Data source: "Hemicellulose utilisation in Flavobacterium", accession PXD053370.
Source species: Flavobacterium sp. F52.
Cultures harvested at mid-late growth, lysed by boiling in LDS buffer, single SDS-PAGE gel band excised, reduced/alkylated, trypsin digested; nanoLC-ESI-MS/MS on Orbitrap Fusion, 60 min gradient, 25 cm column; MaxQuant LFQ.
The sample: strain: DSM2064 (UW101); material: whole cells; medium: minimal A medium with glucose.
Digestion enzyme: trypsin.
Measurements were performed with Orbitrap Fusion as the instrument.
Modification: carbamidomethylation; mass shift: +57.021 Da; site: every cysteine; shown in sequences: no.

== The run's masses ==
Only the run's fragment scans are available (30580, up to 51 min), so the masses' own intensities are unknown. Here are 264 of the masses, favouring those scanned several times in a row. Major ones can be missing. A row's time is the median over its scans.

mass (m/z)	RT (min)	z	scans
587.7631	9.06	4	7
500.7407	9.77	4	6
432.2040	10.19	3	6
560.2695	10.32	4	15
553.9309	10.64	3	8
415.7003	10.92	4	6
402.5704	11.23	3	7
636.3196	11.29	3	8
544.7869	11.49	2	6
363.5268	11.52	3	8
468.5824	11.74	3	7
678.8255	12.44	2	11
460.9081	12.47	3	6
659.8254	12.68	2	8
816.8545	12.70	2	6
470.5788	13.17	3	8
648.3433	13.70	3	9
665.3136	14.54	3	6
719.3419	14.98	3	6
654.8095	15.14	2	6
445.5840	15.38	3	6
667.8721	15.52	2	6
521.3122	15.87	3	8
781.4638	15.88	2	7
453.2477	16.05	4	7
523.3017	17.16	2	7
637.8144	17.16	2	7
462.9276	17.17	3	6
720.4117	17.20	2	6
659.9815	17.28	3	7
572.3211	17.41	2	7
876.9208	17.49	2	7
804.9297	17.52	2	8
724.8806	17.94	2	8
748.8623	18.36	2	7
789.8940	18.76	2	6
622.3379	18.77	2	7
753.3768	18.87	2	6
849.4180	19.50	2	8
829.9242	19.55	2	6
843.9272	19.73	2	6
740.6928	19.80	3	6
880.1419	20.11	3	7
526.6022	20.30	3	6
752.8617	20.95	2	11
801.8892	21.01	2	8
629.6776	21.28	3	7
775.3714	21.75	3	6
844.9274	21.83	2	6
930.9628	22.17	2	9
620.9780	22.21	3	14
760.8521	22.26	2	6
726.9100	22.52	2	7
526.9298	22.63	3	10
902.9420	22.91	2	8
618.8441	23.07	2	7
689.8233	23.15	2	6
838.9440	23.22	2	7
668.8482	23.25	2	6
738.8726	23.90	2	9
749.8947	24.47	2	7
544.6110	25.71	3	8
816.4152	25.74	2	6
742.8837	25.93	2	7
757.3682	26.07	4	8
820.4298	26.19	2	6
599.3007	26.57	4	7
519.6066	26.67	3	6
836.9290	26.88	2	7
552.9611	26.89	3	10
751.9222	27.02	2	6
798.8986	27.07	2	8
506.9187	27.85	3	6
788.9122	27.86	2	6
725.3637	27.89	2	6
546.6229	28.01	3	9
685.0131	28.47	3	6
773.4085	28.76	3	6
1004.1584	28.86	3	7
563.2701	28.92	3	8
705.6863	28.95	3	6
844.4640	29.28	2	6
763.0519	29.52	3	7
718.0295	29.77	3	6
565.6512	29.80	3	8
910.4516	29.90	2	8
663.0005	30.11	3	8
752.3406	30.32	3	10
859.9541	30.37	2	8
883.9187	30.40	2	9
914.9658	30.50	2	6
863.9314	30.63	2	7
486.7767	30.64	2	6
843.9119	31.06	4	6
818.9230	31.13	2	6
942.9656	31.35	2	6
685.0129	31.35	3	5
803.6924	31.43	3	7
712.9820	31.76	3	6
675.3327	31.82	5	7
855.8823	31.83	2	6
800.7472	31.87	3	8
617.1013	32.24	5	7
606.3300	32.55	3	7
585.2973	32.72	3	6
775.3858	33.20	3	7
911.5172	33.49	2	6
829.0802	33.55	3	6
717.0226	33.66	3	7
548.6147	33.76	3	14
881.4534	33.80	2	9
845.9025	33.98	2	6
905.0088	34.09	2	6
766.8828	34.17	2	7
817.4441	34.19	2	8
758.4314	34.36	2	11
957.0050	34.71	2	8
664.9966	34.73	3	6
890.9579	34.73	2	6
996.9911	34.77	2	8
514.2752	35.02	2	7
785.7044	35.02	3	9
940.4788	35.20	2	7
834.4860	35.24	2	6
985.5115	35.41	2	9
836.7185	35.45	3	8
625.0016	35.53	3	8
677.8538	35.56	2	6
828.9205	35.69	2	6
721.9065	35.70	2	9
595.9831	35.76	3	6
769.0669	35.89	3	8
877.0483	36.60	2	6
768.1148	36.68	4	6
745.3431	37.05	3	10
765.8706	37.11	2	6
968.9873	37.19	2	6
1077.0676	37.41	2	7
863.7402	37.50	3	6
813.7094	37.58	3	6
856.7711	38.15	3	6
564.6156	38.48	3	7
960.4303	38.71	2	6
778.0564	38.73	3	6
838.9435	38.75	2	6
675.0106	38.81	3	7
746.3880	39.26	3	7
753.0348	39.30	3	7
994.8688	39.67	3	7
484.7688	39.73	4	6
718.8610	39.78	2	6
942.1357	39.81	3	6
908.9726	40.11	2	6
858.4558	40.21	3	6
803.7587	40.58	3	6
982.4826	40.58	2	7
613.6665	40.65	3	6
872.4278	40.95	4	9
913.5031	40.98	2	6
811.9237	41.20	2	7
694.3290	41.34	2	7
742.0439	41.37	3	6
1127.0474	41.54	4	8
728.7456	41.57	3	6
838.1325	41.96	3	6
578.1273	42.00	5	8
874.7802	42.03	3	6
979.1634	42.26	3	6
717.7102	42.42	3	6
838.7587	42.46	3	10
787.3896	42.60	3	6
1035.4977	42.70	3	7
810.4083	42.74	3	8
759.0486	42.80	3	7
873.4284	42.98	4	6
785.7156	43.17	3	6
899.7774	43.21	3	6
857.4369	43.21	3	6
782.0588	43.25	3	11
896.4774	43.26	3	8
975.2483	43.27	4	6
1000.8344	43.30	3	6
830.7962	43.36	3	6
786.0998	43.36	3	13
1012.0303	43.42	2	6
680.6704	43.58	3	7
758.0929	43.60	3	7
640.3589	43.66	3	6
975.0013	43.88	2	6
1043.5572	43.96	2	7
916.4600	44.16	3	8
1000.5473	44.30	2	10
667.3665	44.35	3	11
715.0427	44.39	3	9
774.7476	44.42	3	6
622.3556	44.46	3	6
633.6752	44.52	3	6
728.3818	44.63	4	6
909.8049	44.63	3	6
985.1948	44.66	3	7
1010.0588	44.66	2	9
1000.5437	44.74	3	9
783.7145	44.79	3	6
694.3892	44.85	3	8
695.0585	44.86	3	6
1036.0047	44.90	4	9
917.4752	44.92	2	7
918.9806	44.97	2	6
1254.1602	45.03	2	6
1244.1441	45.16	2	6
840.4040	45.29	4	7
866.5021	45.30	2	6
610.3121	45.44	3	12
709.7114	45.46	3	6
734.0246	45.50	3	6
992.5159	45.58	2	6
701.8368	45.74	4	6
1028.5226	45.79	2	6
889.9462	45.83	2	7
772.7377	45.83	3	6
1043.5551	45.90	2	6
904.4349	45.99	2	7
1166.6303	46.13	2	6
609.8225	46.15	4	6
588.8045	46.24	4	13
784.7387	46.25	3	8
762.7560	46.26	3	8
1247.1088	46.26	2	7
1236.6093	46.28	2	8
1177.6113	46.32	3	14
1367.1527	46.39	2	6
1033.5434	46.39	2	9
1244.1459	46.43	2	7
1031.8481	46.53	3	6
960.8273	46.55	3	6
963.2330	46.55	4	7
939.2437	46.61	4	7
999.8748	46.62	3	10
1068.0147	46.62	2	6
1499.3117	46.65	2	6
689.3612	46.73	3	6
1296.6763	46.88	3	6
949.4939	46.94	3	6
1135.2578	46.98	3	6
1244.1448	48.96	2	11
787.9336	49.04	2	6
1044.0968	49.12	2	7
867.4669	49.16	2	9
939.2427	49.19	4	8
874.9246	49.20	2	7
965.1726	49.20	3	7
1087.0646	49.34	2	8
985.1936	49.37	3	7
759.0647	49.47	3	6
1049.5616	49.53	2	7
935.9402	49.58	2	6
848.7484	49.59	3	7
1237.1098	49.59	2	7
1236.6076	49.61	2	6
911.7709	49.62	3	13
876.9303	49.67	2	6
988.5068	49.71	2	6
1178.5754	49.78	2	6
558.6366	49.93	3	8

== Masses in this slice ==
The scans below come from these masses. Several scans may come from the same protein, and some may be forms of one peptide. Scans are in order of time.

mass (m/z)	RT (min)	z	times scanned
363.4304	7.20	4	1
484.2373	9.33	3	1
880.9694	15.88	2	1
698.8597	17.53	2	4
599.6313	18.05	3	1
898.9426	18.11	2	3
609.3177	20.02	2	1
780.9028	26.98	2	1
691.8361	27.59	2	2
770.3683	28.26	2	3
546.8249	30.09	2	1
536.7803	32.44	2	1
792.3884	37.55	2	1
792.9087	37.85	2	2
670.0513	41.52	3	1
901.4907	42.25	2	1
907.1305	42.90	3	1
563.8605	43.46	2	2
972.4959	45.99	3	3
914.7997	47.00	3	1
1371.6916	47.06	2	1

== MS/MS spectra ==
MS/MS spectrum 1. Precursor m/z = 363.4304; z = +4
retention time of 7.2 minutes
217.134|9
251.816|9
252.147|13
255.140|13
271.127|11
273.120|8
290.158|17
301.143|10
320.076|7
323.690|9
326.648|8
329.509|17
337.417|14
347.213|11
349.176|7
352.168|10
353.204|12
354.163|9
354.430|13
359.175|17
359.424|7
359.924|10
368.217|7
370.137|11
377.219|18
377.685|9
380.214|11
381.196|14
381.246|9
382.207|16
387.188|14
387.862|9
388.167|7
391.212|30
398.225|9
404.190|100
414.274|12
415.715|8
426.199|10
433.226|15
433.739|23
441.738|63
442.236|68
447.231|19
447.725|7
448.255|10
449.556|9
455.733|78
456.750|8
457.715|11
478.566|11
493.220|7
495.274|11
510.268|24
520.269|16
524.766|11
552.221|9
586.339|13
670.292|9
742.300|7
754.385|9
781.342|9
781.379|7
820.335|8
Best match: RSHRPFEHNDR
Probability: 0.99
Annotated peaks: 404.190 is y(3); 271.127 is y(4)^2; 670.292 is y(5); 273.120 is y(6)^3; 457.715 is y(7)^2; 381.196 is b(3); 391.212 is b(6)^2; 455.733 is b(7)^2; 387.862 is b(9)^3; 426.199 is b(10)^3; 326.648 is y(5)-H2O^2; 520.269 is b(4)-NH3; 382.207 is b(6)-H2O^2; 447.231 is b(7)-NH3^2; 353.204 is a(3); 359.175 is prec-NH3^4; 359.424 is prec-NH3^4 13C

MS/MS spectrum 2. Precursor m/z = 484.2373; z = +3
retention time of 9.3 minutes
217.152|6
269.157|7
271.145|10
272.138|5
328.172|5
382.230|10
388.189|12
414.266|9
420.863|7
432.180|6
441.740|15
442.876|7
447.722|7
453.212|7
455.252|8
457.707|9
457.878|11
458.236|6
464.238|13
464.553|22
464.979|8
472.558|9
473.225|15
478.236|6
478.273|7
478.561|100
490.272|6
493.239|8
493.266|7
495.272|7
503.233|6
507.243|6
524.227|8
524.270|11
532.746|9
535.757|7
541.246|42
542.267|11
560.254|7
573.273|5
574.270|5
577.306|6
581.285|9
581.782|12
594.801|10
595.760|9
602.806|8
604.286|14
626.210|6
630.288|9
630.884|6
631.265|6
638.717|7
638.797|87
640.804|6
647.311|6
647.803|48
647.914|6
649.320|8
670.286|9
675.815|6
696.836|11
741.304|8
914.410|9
Best match: RSHRPFEHNDR
Probability: 0.99
Annotated peaks: 541.246 is y(4); 670.286 is y(5); 914.410 is y(7); 457.707 is y(7)^2; 535.757 is y(8)^2; 604.286 is y(9)^2; 647.803 is y(10)^2; 269.157 is b(4)^2; 524.270 is b(8)^2; 581.285 is b(9)^2; 638.797 is b(10)^2; 272.138 is y(2)-H2O; 630.288 is b(10)-NH3^2; 478.236 is prec-H2O^3; 478.561 is prec-NH3^3; 581.782 is b(9)^2 13C

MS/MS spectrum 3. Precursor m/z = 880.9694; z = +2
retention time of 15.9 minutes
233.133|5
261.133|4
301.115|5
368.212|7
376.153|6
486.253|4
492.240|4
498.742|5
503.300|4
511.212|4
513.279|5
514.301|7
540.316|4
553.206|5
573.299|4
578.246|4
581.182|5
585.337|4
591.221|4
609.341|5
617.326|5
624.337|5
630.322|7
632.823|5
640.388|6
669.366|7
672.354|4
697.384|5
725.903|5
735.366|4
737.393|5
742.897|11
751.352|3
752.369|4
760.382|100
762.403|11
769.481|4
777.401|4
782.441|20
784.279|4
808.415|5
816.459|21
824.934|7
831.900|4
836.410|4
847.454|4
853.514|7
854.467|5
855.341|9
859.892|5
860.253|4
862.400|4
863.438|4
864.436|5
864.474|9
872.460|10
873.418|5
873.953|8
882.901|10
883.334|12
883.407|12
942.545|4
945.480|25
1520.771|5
Best match: IKPYDAKPATVNNAMK
Probability: 0.90
Annotated peaks: 777.401 is y(7); 945.480 is y(9); 630.322 is y(12)^2; 760.382 is y(14)^2; 617.326 is b(5); 816.459 is b(7); 872.460 is prec-NH3^2

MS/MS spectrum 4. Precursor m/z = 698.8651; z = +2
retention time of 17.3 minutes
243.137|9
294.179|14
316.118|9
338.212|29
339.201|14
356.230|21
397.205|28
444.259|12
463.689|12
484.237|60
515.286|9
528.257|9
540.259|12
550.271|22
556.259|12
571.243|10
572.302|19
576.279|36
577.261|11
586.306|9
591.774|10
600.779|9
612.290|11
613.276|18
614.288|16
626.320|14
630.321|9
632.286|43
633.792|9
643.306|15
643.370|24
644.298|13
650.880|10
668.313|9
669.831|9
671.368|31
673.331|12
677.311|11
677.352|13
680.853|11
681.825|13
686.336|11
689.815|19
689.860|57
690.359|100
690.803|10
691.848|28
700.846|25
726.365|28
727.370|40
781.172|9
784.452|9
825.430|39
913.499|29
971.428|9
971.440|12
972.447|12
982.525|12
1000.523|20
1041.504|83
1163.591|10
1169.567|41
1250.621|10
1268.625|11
Best match: KVQSEVLESYSK
Probability: 0.99
Annotated peaks: 397.205 is y(3); 484.237 is y(4); 613.276 is y(5); 726.365 is y(6); 825.430 is y(7); 1041.504 is y(9); 1169.567 is y(10); 1268.625 is y(11); 356.230 is b(3); 572.302 is b(5); 671.368 is b(6); 784.452 is b(7); 913.499 is b(8); 1000.523 is b(9); 1163.591 is b(10); 1250.621 is b(11); 576.279 is y(10)-H2O^2; 338.212 is b(3)-H2O; 339.201 is b(3)-NH3; 982.525 is b(9)-H2O; 643.370 is a(6); 689.860 is prec-H2O^2; 690.359 is prec-NH3^2

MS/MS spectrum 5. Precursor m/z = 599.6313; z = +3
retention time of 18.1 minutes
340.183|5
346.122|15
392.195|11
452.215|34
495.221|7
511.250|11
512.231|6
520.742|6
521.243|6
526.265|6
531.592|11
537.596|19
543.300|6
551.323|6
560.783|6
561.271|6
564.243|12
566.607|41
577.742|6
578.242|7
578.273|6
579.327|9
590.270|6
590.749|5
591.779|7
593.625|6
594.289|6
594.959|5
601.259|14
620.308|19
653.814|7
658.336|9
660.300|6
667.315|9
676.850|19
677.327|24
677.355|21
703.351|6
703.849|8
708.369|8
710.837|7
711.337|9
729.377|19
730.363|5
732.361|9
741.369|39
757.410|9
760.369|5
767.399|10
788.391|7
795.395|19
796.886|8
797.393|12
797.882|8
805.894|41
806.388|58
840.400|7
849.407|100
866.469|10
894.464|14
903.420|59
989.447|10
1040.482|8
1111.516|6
Best match: VSEELKAHPELGDNMK
Probability: 0.99
Annotated peaks: 392.195 is y(3); 564.243 is y(5); 677.327 is y(6); 903.420 is y(8); 452.215 is y(8)^2; 1040.482 is y(9); 520.742 is y(9)^2; 1111.516 is y(10); 620.308 is y(11)^2; 676.850 is y(12)^2; 741.369 is y(13)^2; 805.894 is y(14)^2; 537.596 is y(14)^3; 849.407 is y(15)^2; 566.607 is y(15)^3; 757.410 is b(7); 894.464 is b(8); 560.783 is b(10)^2; 703.351 is b(13)^2; 760.369 is b(14)^2; 660.300 is y(6)-NH3; 512.231 is y(9)-NH3^2; 732.361 is y(13)-H2O^2; 796.886 is y(14)-H2O^2; 840.400 is y(15)-H2O^2; 866.469 is a(8); 593.625 is prec-H2O^3; 340.183 is internal PEL; 346.122 is internal SEE; 521.243 is y(9)^2 13C; 677.355 is y(12)^2 13C; 703.849 is b(13)^2 13C; 797.393 is y(14)-H2O^2 13C

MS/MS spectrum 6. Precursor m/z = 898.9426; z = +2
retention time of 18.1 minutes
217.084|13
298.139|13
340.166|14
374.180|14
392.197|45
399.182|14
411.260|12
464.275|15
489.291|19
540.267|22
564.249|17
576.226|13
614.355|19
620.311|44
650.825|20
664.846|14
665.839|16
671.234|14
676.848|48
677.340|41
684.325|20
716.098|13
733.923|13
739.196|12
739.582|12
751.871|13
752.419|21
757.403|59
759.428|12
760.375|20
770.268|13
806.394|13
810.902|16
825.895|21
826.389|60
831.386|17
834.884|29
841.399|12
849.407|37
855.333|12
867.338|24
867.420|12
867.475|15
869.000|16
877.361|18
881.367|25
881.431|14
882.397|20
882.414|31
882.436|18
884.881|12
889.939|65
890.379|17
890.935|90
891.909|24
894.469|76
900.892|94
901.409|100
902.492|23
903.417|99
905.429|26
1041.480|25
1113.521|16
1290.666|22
The same neutral mass as scan 5, at another charge and at about the same time. Shared peaks include that scan's b(14)^2, y(3), y(5), y(6), y(8), y(11)^2, y(12)^2 and y(15)^2.
Best match: VSEELKAHPELGDNMK
Probability: 0.99
Annotated peaks: 392.197 is y(3); 564.249 is y(5); 677.340 is y(6); 903.417 is y(8); 620.311 is y(11)^2; 676.848 is y(12)^2; 849.407 is y(15)^2; 757.403 is b(7); 894.469 is b(8); 1290.666 is b(12); 760.375 is b(14)^2; 825.895 is b(15)^2; 298.139 is b(3)-H2O; 540.267 is b(5)-H2O; 751.871 is b(14)-NH3^2; 889.939 is prec-H2O^2

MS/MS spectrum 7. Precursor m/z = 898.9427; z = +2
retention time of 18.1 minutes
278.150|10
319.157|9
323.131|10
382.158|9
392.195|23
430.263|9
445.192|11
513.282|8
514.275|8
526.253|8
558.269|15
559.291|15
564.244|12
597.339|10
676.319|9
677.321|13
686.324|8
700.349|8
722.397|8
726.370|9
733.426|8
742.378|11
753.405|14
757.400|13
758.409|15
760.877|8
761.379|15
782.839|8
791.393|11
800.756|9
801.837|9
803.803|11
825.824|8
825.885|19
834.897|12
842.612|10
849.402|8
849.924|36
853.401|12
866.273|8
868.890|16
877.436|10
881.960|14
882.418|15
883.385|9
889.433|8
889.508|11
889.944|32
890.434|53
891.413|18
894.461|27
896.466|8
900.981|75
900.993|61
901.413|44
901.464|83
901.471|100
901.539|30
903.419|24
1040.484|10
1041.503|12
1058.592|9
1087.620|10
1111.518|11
The same precursor as scan 6 and at about the same time. Recurring here: that scan's b(7), b(8), b(15)^2, y(3), y(5), y(8) and y(15)^2.
Best match: VSEELKAHPELGDNMK
Probability: 0.99
Annotated peaks: 278.150 is y(2); 392.195 is y(3); 564.244 is y(5); 677.321 is y(6); 903.419 is y(8); 1040.484 is y(9); 1111.518 is y(10); 849.402 is y(15)^2; 445.192 is b(4); 558.269 is b(5); 757.400 is b(7); 894.461 is b(8); 825.885 is b(15)^2; 877.436 is b(8)-NH3; 889.944 is prec-H2O^2; 890.434 is prec-NH3^2

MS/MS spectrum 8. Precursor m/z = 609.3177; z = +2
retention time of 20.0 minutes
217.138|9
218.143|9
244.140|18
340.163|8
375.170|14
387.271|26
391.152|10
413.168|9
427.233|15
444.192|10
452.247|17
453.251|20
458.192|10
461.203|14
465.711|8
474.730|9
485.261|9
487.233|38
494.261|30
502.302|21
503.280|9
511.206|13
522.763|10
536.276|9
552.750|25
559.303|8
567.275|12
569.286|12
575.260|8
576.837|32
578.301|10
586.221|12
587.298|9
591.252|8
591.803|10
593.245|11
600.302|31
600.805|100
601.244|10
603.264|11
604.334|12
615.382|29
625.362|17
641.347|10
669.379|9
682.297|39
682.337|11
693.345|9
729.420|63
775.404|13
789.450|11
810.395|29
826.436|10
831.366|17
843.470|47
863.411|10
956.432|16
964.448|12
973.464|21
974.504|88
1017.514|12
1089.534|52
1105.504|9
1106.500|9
Best match: KDMNNIDLVR
Probability: 0.99
Annotated peaks: 387.271 is y(3); 502.302 is y(4); 615.382 is y(5); 729.420 is y(6); 843.470 is y(7); 974.504 is y(8); 1089.534 is y(9); 375.170 is b(3); 603.264 is b(5); 831.366 is b(7); 826.436 is y(7)-NH3; 586.221 is b(5)-NH3; 575.260 is a(5); 600.805 is prec-NH3^2
Likely co-fragmented peptide: LMYKDDFSAK [z=2] - 452.247 is y(4); 567.275 is y(5); 810.395 is y(7); 973.464 is y(8)

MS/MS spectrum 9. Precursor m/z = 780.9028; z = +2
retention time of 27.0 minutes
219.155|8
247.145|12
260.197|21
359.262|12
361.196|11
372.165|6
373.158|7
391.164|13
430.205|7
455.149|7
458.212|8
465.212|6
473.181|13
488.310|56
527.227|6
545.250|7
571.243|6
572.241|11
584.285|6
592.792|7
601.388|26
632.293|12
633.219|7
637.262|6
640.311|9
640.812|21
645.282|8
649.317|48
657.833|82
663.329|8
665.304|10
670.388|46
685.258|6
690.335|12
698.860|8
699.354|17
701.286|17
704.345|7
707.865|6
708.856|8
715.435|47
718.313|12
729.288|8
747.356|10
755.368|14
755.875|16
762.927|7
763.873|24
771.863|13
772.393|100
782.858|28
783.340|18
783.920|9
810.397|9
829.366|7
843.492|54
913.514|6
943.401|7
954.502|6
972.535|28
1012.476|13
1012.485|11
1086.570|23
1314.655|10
Best match: FVNNNEQNLEVLK
Probability: 0.99
Annotated peaks: 260.197 is y(2); 359.262 is y(3); 488.310 is y(4); 601.388 is y(5); 715.435 is y(6); 843.492 is y(7); 972.535 is y(8); 1086.570 is y(9); 1314.655 is y(11); 657.833 is y(11)^2; 247.145 is b(2); 718.313 is b(6); 649.317 is y(11)-NH3^2; 698.860 is y(12)-NH3^2; 458.212 is b(4)-NH3; 572.241 is b(5)-NH3; 701.286 is b(6)-NH3; 943.401 is b(8)-NH3; 772.393 is prec-NH3^2

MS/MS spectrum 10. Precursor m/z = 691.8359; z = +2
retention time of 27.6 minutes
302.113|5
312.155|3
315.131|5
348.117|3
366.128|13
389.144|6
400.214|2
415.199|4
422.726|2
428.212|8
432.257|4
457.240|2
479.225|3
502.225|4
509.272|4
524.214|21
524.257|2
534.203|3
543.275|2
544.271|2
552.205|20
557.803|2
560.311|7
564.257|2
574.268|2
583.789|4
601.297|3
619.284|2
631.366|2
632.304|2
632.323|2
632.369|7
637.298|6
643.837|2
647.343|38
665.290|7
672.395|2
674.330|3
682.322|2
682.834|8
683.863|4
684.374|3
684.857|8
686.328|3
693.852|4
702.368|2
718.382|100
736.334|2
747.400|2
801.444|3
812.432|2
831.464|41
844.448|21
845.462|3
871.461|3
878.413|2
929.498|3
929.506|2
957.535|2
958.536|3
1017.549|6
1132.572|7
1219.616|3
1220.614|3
Best match: YSDWIASQGVTR
Probability: 0.99
Annotated peaks: 432.257 is y(4); 560.311 is y(5); 647.343 is y(6); 718.382 is y(7); 831.464 is y(8); 1017.549 is y(9); 509.272 is y(9)^2; 1132.572 is y(10); 1219.616 is y(11); 366.128 is b(3); 552.205 is b(4); 665.290 is b(5); 736.334 is b(6); 601.297 is y(11)-H2O^2; 348.117 is b(3)-H2O; 534.203 is b(4)-H2O; 524.214 is a(4); 637.298 is a(5); 682.834 is prec-H2O^2; 302.113 is internal DW; 389.144 is internal SDW; 415.199 is internal DWI; 502.225 is internal SDWI; 1220.614 is y(11) 13C

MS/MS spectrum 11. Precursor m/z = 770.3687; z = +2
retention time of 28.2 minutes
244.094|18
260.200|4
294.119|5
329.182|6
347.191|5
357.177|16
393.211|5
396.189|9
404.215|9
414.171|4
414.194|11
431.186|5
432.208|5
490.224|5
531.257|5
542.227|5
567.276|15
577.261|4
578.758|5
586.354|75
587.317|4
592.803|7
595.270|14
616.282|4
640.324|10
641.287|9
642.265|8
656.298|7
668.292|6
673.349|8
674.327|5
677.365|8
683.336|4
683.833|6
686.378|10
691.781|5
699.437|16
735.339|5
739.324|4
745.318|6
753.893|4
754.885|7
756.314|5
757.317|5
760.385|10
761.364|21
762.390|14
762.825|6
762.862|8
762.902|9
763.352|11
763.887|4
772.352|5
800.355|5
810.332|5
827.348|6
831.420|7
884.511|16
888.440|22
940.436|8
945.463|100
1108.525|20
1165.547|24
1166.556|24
Best match: SSSLGYGGASSYYLK
Probability: 0.99
Annotated peaks: 260.200 is y(2); 673.349 is y(5); 760.385 is y(6); 831.420 is y(7); 888.440 is y(8); 945.463 is y(9); 1108.525 is y(10); 1165.547 is y(11); 683.336 is y(13)^2; 432.208 is b(5); 595.270 is b(6); 674.327 is y(13)-H2O^2; 244.094 is b(3)-H2O; 357.177 is b(4)-H2O; 414.194 is b(5)-H2O; 577.261 is b(6)-H2O; 404.215 is a(5); 567.276 is a(6); 761.364 is prec-H2O^2; 683.833 is y(13)^2 13C; 1166.556 is y(11) 13C

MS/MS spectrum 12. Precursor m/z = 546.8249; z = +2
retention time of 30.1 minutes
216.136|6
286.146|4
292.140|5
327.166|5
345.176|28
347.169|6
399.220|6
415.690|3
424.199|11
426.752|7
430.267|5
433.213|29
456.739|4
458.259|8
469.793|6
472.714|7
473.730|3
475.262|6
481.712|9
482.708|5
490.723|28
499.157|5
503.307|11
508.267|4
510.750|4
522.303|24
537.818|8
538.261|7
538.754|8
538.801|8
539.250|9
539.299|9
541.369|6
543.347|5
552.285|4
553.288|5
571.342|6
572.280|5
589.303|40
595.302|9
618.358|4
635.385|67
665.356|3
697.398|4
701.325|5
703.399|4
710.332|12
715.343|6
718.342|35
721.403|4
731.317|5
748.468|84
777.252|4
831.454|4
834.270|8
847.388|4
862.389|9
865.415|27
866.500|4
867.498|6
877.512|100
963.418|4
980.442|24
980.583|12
Best match: SKEILSFIR
Probability: 0.99
Annotated peaks: 522.303 is y(4); 635.385 is y(5); 748.468 is y(6); 877.512 is y(7); 503.307 is y(8)^2; 216.136 is b(2); 345.176 is b(3); 458.259 is b(4); 571.342 is b(5); 618.358 is y(5)-NH3; 327.166 is b(3)-H2O; 430.267 is a(4); 543.347 is a(5); 537.818 is prec-H2O^2

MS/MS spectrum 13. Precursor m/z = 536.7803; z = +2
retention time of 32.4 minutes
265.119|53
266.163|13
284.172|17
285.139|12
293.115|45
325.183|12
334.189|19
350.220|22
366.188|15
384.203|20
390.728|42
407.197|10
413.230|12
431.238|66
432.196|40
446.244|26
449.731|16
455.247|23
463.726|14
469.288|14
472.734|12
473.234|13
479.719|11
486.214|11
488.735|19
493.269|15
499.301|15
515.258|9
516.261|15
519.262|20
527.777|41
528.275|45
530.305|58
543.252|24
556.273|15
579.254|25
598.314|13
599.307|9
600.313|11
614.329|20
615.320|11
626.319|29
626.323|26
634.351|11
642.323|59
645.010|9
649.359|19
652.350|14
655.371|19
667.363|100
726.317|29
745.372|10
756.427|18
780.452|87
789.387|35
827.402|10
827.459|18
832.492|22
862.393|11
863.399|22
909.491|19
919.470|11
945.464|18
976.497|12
Best match: YELHVFHK
Probability: 0.99
Annotated peaks: 284.172 is y(2); 431.238 is y(3); 530.305 is y(4); 667.363 is y(5); 334.189 is y(5)^2; 780.452 is y(6); 390.728 is y(6)^2; 909.491 is y(7); 455.247 is y(7)^2; 293.115 is b(2); 543.252 is b(4); 642.323 is b(5); 789.387 is b(6); 463.726 is b(7)^2; 266.163 is y(2)-H2O; 413.230 is y(3)-H2O; 446.244 is y(7)-H2O^2; 265.119 is a(2); 515.258 is a(4); 614.329 is a(5); 527.777 is prec-H2O^2; 528.275 is prec-NH3^2; 350.220 is internal LHV; 384.203 is internal HVF

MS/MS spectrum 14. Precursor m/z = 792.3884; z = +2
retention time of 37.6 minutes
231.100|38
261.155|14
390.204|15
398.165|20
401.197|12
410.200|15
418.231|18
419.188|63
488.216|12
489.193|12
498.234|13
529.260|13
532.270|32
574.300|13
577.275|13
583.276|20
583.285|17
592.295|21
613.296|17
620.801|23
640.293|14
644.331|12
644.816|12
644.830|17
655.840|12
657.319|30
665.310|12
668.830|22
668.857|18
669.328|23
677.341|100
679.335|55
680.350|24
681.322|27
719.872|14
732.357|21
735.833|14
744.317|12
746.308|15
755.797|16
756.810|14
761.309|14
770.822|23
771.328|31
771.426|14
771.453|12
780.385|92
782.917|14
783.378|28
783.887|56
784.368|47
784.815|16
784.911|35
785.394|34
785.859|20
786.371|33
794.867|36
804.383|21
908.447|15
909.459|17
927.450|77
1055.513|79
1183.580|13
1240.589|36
Best match: TEIGQQFTFIEDR
Probability: 0.99
Annotated peaks: 419.188 is y(3); 532.270 is y(4); 679.335 is y(5); 780.385 is y(6); 927.450 is y(7); 1055.513 is y(8); 1183.580 is y(9); 592.295 is y(9)^2; 1240.589 is y(10); 620.801 is y(10)^2; 677.341 is y(11)^2; 231.100 is b(2); 401.197 is b(4); 529.260 is b(5); 657.319 is b(6); 804.383 is b(7); 583.285 is y(9)-H2O^2; 668.830 is y(11)-NH3^2; 640.293 is b(6)-NH3; 786.371 is b(7)-H2O; 783.378 is prec-H2O^2; 390.204 is internal FIE; 669.328 is y(11)-NH3^2 13C

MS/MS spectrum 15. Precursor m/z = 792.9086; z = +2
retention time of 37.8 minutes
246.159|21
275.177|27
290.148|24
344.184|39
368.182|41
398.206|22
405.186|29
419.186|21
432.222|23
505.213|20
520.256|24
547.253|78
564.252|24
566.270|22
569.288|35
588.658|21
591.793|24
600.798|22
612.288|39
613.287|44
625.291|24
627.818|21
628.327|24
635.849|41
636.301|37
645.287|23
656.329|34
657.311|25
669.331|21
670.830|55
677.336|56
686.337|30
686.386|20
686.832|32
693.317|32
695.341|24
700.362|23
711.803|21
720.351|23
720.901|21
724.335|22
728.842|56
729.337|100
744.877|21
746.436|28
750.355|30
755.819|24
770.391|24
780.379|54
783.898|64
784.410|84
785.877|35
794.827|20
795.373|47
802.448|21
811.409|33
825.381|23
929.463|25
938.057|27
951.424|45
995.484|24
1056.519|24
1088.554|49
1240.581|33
Best match: none found

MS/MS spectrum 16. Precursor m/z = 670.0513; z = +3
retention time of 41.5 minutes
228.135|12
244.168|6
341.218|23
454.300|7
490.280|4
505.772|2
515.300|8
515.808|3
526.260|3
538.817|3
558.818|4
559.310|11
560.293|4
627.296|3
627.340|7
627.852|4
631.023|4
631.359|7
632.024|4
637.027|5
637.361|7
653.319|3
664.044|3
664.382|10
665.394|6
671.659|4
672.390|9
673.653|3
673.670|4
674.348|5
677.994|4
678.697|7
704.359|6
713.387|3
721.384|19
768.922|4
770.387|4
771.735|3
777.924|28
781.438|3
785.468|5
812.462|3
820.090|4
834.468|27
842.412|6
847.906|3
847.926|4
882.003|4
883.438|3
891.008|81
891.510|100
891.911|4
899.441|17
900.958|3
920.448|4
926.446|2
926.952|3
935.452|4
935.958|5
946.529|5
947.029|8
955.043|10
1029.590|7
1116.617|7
Best match: VQLILTSHSPFLISDLPK
Probability: 0.99
Annotated peaks: 244.168 is y(2); 559.310 is y(5); 672.390 is y(6); 785.468 is y(7); 1029.590 is y(9); 515.300 is y(9)^2; 1116.617 is y(10); 558.818 is y(10)^2; 627.340 is y(11)^2; 721.384 is y(13)^2; 777.924 is y(14)^2; 834.468 is y(15)^2; 891.008 is y(16)^2; 955.043 is y(17)^2; 637.027 is y(17)^3; 228.135 is b(2); 341.218 is b(3); 454.300 is b(4); 490.280 is b(9)^2; 538.817 is b(10)^2; 768.922 is y(14)-H2O^2; 882.003 is y(16)-H2O^2; 946.529 is y(17)-NH3^2; 664.044 is prec-H2O^3; 664.382 is prec-NH3^3; 637.361 is y(17)^3 13C; 891.510 is y(16)^2 13C; 947.029 is y(17)-NH3^2 13C

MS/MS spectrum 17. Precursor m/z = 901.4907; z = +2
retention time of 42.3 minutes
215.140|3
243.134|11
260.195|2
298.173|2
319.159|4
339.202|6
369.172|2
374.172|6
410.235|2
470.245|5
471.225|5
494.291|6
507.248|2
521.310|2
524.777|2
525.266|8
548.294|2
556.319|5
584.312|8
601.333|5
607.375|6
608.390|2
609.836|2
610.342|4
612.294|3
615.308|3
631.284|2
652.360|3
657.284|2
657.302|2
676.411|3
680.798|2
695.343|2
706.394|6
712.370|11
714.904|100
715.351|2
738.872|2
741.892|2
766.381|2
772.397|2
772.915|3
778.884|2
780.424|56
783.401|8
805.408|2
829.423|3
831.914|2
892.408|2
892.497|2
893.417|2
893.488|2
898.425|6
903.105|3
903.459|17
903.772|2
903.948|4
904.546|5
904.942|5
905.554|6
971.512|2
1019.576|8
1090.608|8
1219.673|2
Best match: LEMPLQADPTVIYALK
Probability: 0.99
Annotated peaks: 260.195 is y(2); 494.291 is y(4); 607.375 is y(5); 904.546 is y(8); 1019.576 is y(9); 1090.608 is y(10); 609.836 is y(11)^2; 714.904 is y(13)^2; 780.424 is y(14)^2; 243.134 is b(2); 374.172 is b(3); 471.225 is b(4); 584.312 is b(5); 712.370 is b(6); 783.401 is b(7); 898.425 is b(8); 706.394 is y(13)-NH3^2; 695.343 is b(6)-NH3; 766.381 is b(7)-NH3; 215.140 is a(2); 298.173 is internal PTV; 339.202 is internal PLQ; 410.235 is internal PLQA; 525.266 is internal PLQAD

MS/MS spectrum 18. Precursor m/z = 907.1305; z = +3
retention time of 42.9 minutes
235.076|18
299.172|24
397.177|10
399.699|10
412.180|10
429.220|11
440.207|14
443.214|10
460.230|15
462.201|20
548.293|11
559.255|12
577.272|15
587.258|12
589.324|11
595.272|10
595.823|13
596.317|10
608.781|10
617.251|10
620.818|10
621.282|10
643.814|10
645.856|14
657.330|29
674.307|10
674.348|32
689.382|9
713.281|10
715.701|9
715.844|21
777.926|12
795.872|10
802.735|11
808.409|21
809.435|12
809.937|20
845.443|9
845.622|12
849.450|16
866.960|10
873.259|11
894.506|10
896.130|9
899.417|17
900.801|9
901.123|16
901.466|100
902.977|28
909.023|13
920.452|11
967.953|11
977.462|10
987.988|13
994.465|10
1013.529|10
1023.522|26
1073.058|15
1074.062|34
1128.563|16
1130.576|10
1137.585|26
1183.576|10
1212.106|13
Best match: QGLFEVQDANSQLVAGFLDVKPGMR
Probability: 0.90
Annotated peaks: 460.230 is y(4); 595.823 is y(11)^2; 809.435 is y(15)^2; 1023.522 is y(19)^2; 1073.058 is y(20)^2; 1137.585 is y(21)^2; 845.443 is y(23)^3; 299.172 is b(3); 674.348 is b(6); 1130.576 is b(21)^2; 443.214 is y(4)-NH3; 1128.563 is y(21)-H2O^2; 429.220 is b(4)-NH3; 657.330 is b(6)-NH3; 899.417 is b(8)-H2O; 901.123 is prec-H2O^3; 901.466 is prec-NH3^3; 809.937 is y(15)^2 13C

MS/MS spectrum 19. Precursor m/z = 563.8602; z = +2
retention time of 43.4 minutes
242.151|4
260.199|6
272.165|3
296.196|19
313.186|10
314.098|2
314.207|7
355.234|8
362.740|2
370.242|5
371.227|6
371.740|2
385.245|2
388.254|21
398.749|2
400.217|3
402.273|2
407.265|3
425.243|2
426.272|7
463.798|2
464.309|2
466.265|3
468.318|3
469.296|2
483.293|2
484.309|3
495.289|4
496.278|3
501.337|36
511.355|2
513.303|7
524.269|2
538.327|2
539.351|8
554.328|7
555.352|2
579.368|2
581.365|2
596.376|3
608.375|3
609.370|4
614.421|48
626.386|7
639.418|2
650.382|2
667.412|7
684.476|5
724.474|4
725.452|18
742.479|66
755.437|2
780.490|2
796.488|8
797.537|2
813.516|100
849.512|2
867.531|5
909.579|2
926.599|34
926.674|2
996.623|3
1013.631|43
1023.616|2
Best match: LSLAQLLQLK
Probability: 0.95
Annotated peaks: 260.199 is y(2); 388.254 is y(3); 501.337 is y(4); 614.421 is y(5); 742.479 is y(6); 371.740 is y(6)^2; 813.516 is y(7); 407.265 is y(7)^2; 926.599 is y(8); 463.798 is y(8)^2; 1013.631 is y(9); 314.207 is b(3); 385.245 is b(4); 513.303 is b(5); 626.386 is b(6); 867.531 is b(8); 370.242 is y(3)-H2O; 371.227 is y(3)-NH3; 484.309 is y(4)-NH3; 725.452 is y(6)-NH3; 796.488 is y(7)-NH3; 398.749 is y(7)-NH3^2; 909.579 is y(8)-NH3; 296.196 is b(3)-H2O; 495.289 is b(5)-H2O; 496.278 is b(5)-NH3; 608.375 is b(6)-H2O; 849.512 is b(8)-H2O; 555.352 is prec-NH3^2; 242.151 is internal QL; 313.186 is internal LAQ; 355.234 is internal QLL; 400.217 is internal SLAQ; 426.272 is internal LAQL; 468.318 is internal LLQL; 483.293 is internal QLLQ

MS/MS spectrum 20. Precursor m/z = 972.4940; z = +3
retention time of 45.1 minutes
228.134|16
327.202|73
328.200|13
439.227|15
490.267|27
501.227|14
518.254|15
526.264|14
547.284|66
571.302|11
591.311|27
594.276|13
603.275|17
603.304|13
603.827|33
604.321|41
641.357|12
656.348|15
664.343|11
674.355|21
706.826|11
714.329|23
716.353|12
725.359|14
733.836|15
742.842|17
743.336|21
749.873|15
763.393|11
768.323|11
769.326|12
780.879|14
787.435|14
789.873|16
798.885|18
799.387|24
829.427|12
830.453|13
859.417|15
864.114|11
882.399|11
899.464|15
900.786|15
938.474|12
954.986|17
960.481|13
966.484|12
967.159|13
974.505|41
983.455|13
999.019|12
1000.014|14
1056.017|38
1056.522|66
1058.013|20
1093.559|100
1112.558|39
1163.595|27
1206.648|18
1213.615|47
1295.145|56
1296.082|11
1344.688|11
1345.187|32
Best match: NLVYTTIDSLNAIFNEGEYADKVVAR
Probability: 0.90
Annotated peaks: 954.986 is y(17)^2; 1056.017 is y(19)^2; 1112.558 is y(20)^2; 1213.615 is y(22)^2; 1295.145 is y(23)^2; 1344.688 is y(24)^2; 228.134 is b(2); 327.202 is b(3); 490.267 is b(4); 591.311 is b(5); 328.200 is y(3)-NH3; 674.355 is b(6)-H2O; 787.435 is b(7)-H2O; 966.484 is prec-H2O^3; 1056.522 is y(19)^2 13C; 1345.187 is y(24)^2 13C

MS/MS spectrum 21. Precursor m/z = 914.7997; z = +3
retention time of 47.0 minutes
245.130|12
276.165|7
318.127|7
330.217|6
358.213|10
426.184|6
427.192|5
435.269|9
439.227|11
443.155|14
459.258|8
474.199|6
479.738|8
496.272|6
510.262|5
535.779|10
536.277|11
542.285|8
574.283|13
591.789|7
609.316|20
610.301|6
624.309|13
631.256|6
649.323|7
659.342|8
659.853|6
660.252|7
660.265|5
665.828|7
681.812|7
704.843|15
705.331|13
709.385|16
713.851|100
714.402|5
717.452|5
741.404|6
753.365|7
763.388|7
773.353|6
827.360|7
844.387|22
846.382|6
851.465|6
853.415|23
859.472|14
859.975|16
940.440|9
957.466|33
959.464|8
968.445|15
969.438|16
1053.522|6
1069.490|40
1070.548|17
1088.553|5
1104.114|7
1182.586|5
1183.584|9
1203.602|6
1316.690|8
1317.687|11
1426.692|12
Best match: LLADEGMNILFVPFLTDTQNAYTR
Probability: 0.99
Annotated peaks: 276.165 is y(2); 439.227 is y(3); 510.262 is y(4); 624.309 is y(5); 853.415 is y(7); 968.445 is y(8); 1069.490 is y(9); 1182.586 is y(10); 591.789 is y(10)^2; 1426.692 is y(12); 713.851 is y(12)^2; 763.388 is y(13)^2; 542.285 is b(5); 844.387 is b(8); 957.466 is b(9); 1070.548 is b(10); 1316.690 is b(12); 704.843 is y(12)-H2O^2; 705.331 is y(12)-NH3^2; 827.360 is b(8)-NH3; 940.440 is b(9)-NH3; 1053.522 is b(10)-NH3; 245.130 is internal PF; 318.127 is internal TDT; 358.213 is internal PFL; 459.258 is internal PFLT; 574.283 is internal PFLTD; 1317.687 is b(12) 13C

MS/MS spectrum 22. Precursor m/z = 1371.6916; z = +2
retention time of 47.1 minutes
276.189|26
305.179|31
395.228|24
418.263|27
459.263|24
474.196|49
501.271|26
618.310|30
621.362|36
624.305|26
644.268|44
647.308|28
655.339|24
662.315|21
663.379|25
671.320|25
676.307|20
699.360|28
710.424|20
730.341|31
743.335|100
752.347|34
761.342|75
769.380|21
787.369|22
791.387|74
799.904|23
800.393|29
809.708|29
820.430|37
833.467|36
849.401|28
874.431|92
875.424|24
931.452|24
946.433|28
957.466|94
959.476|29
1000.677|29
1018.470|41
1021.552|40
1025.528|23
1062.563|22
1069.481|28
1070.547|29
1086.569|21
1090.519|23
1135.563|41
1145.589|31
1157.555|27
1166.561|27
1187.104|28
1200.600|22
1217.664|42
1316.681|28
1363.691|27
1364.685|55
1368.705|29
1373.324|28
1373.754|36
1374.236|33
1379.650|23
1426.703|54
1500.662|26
The same neutral mass as scan 21, at another charge and at about the same time. Recurring here: that scan's b(9), b(10), b(12), y(5) and y(9).
Best match: LLADEGMNILFVPFLTDTQNAYTR
Probability: 0.90
Annotated peaks: 624.305 is y(5); 1069.481 is y(9); 730.341 is b(7); 957.466 is b(9); 1070.547 is b(10); 1316.681 is b(12); 395.228 is b(4)-H2O; 1200.600 is b(11)-NH3

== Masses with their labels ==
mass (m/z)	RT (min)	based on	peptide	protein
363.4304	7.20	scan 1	RSHRPFEHNDR	-
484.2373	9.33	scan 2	RSHRPFEHNDR	-
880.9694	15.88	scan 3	IKPYDAKPATVNNAMK	-
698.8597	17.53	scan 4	KVQSEVLESYSK	Fmu (Sun) domain-containing protein (A0A444W4W3)
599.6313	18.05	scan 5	VSEELKAHPELGDNMK	-
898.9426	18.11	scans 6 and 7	VSEELKAHPELGDNMK	-
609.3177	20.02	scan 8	KDMNNIDLVR	mltG
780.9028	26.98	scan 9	FVNNNEQNLEVLK	-
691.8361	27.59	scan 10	YSDWIASQGVTR	mltG
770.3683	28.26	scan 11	SSSLGYGGASSYYLK	-
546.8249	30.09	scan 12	SKEILSFIR	-
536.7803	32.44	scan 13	YELHVFHK	-
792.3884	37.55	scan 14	TEIGQQFTFIEDR	a variant or close relative of Fmu (Sun) domain-containing protein (A0A444W4W3)
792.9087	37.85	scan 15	unlabelled	-
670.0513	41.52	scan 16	VQLILTSHSPFLISDLPK	-
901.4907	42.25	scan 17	LEMPLQADPTVIYALK	mltG
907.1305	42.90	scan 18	QGLFEVQDANSQLVAGFLDVKPGMR	Fmu (Sun) domain-containing protein (A0A444W4W3)
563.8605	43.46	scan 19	LSLAQLLQLK	Outer membrane protein (A0ABY0M5C9)
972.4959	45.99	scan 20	NLVYTTIDSLNAIFNEGEYADKVVAR	Fmu (Sun) domain-containing protein (A0A444W4W3)
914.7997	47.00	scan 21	LLADEGMNILFVPFLTDTQNAYTR	-
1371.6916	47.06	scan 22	LLADEGMNILFVPFLTDTQNAYTR	-

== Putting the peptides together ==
- Scans 4, 14, 18 and 20: 4 peptides of Fmu (Sun) domain-containing protein (NU08_0342, A0A444W4W3, Flavobacterium anhuiense) or of its close relatives.
- Scans 8, 10 and 17: 3 peptides of Endolytic murein transglycosylase (mltG, A0A444W3U5, Flavobacterium anhuiense). These scans cover residues 90-99, 235-250 and 335-346 of its 346 residues.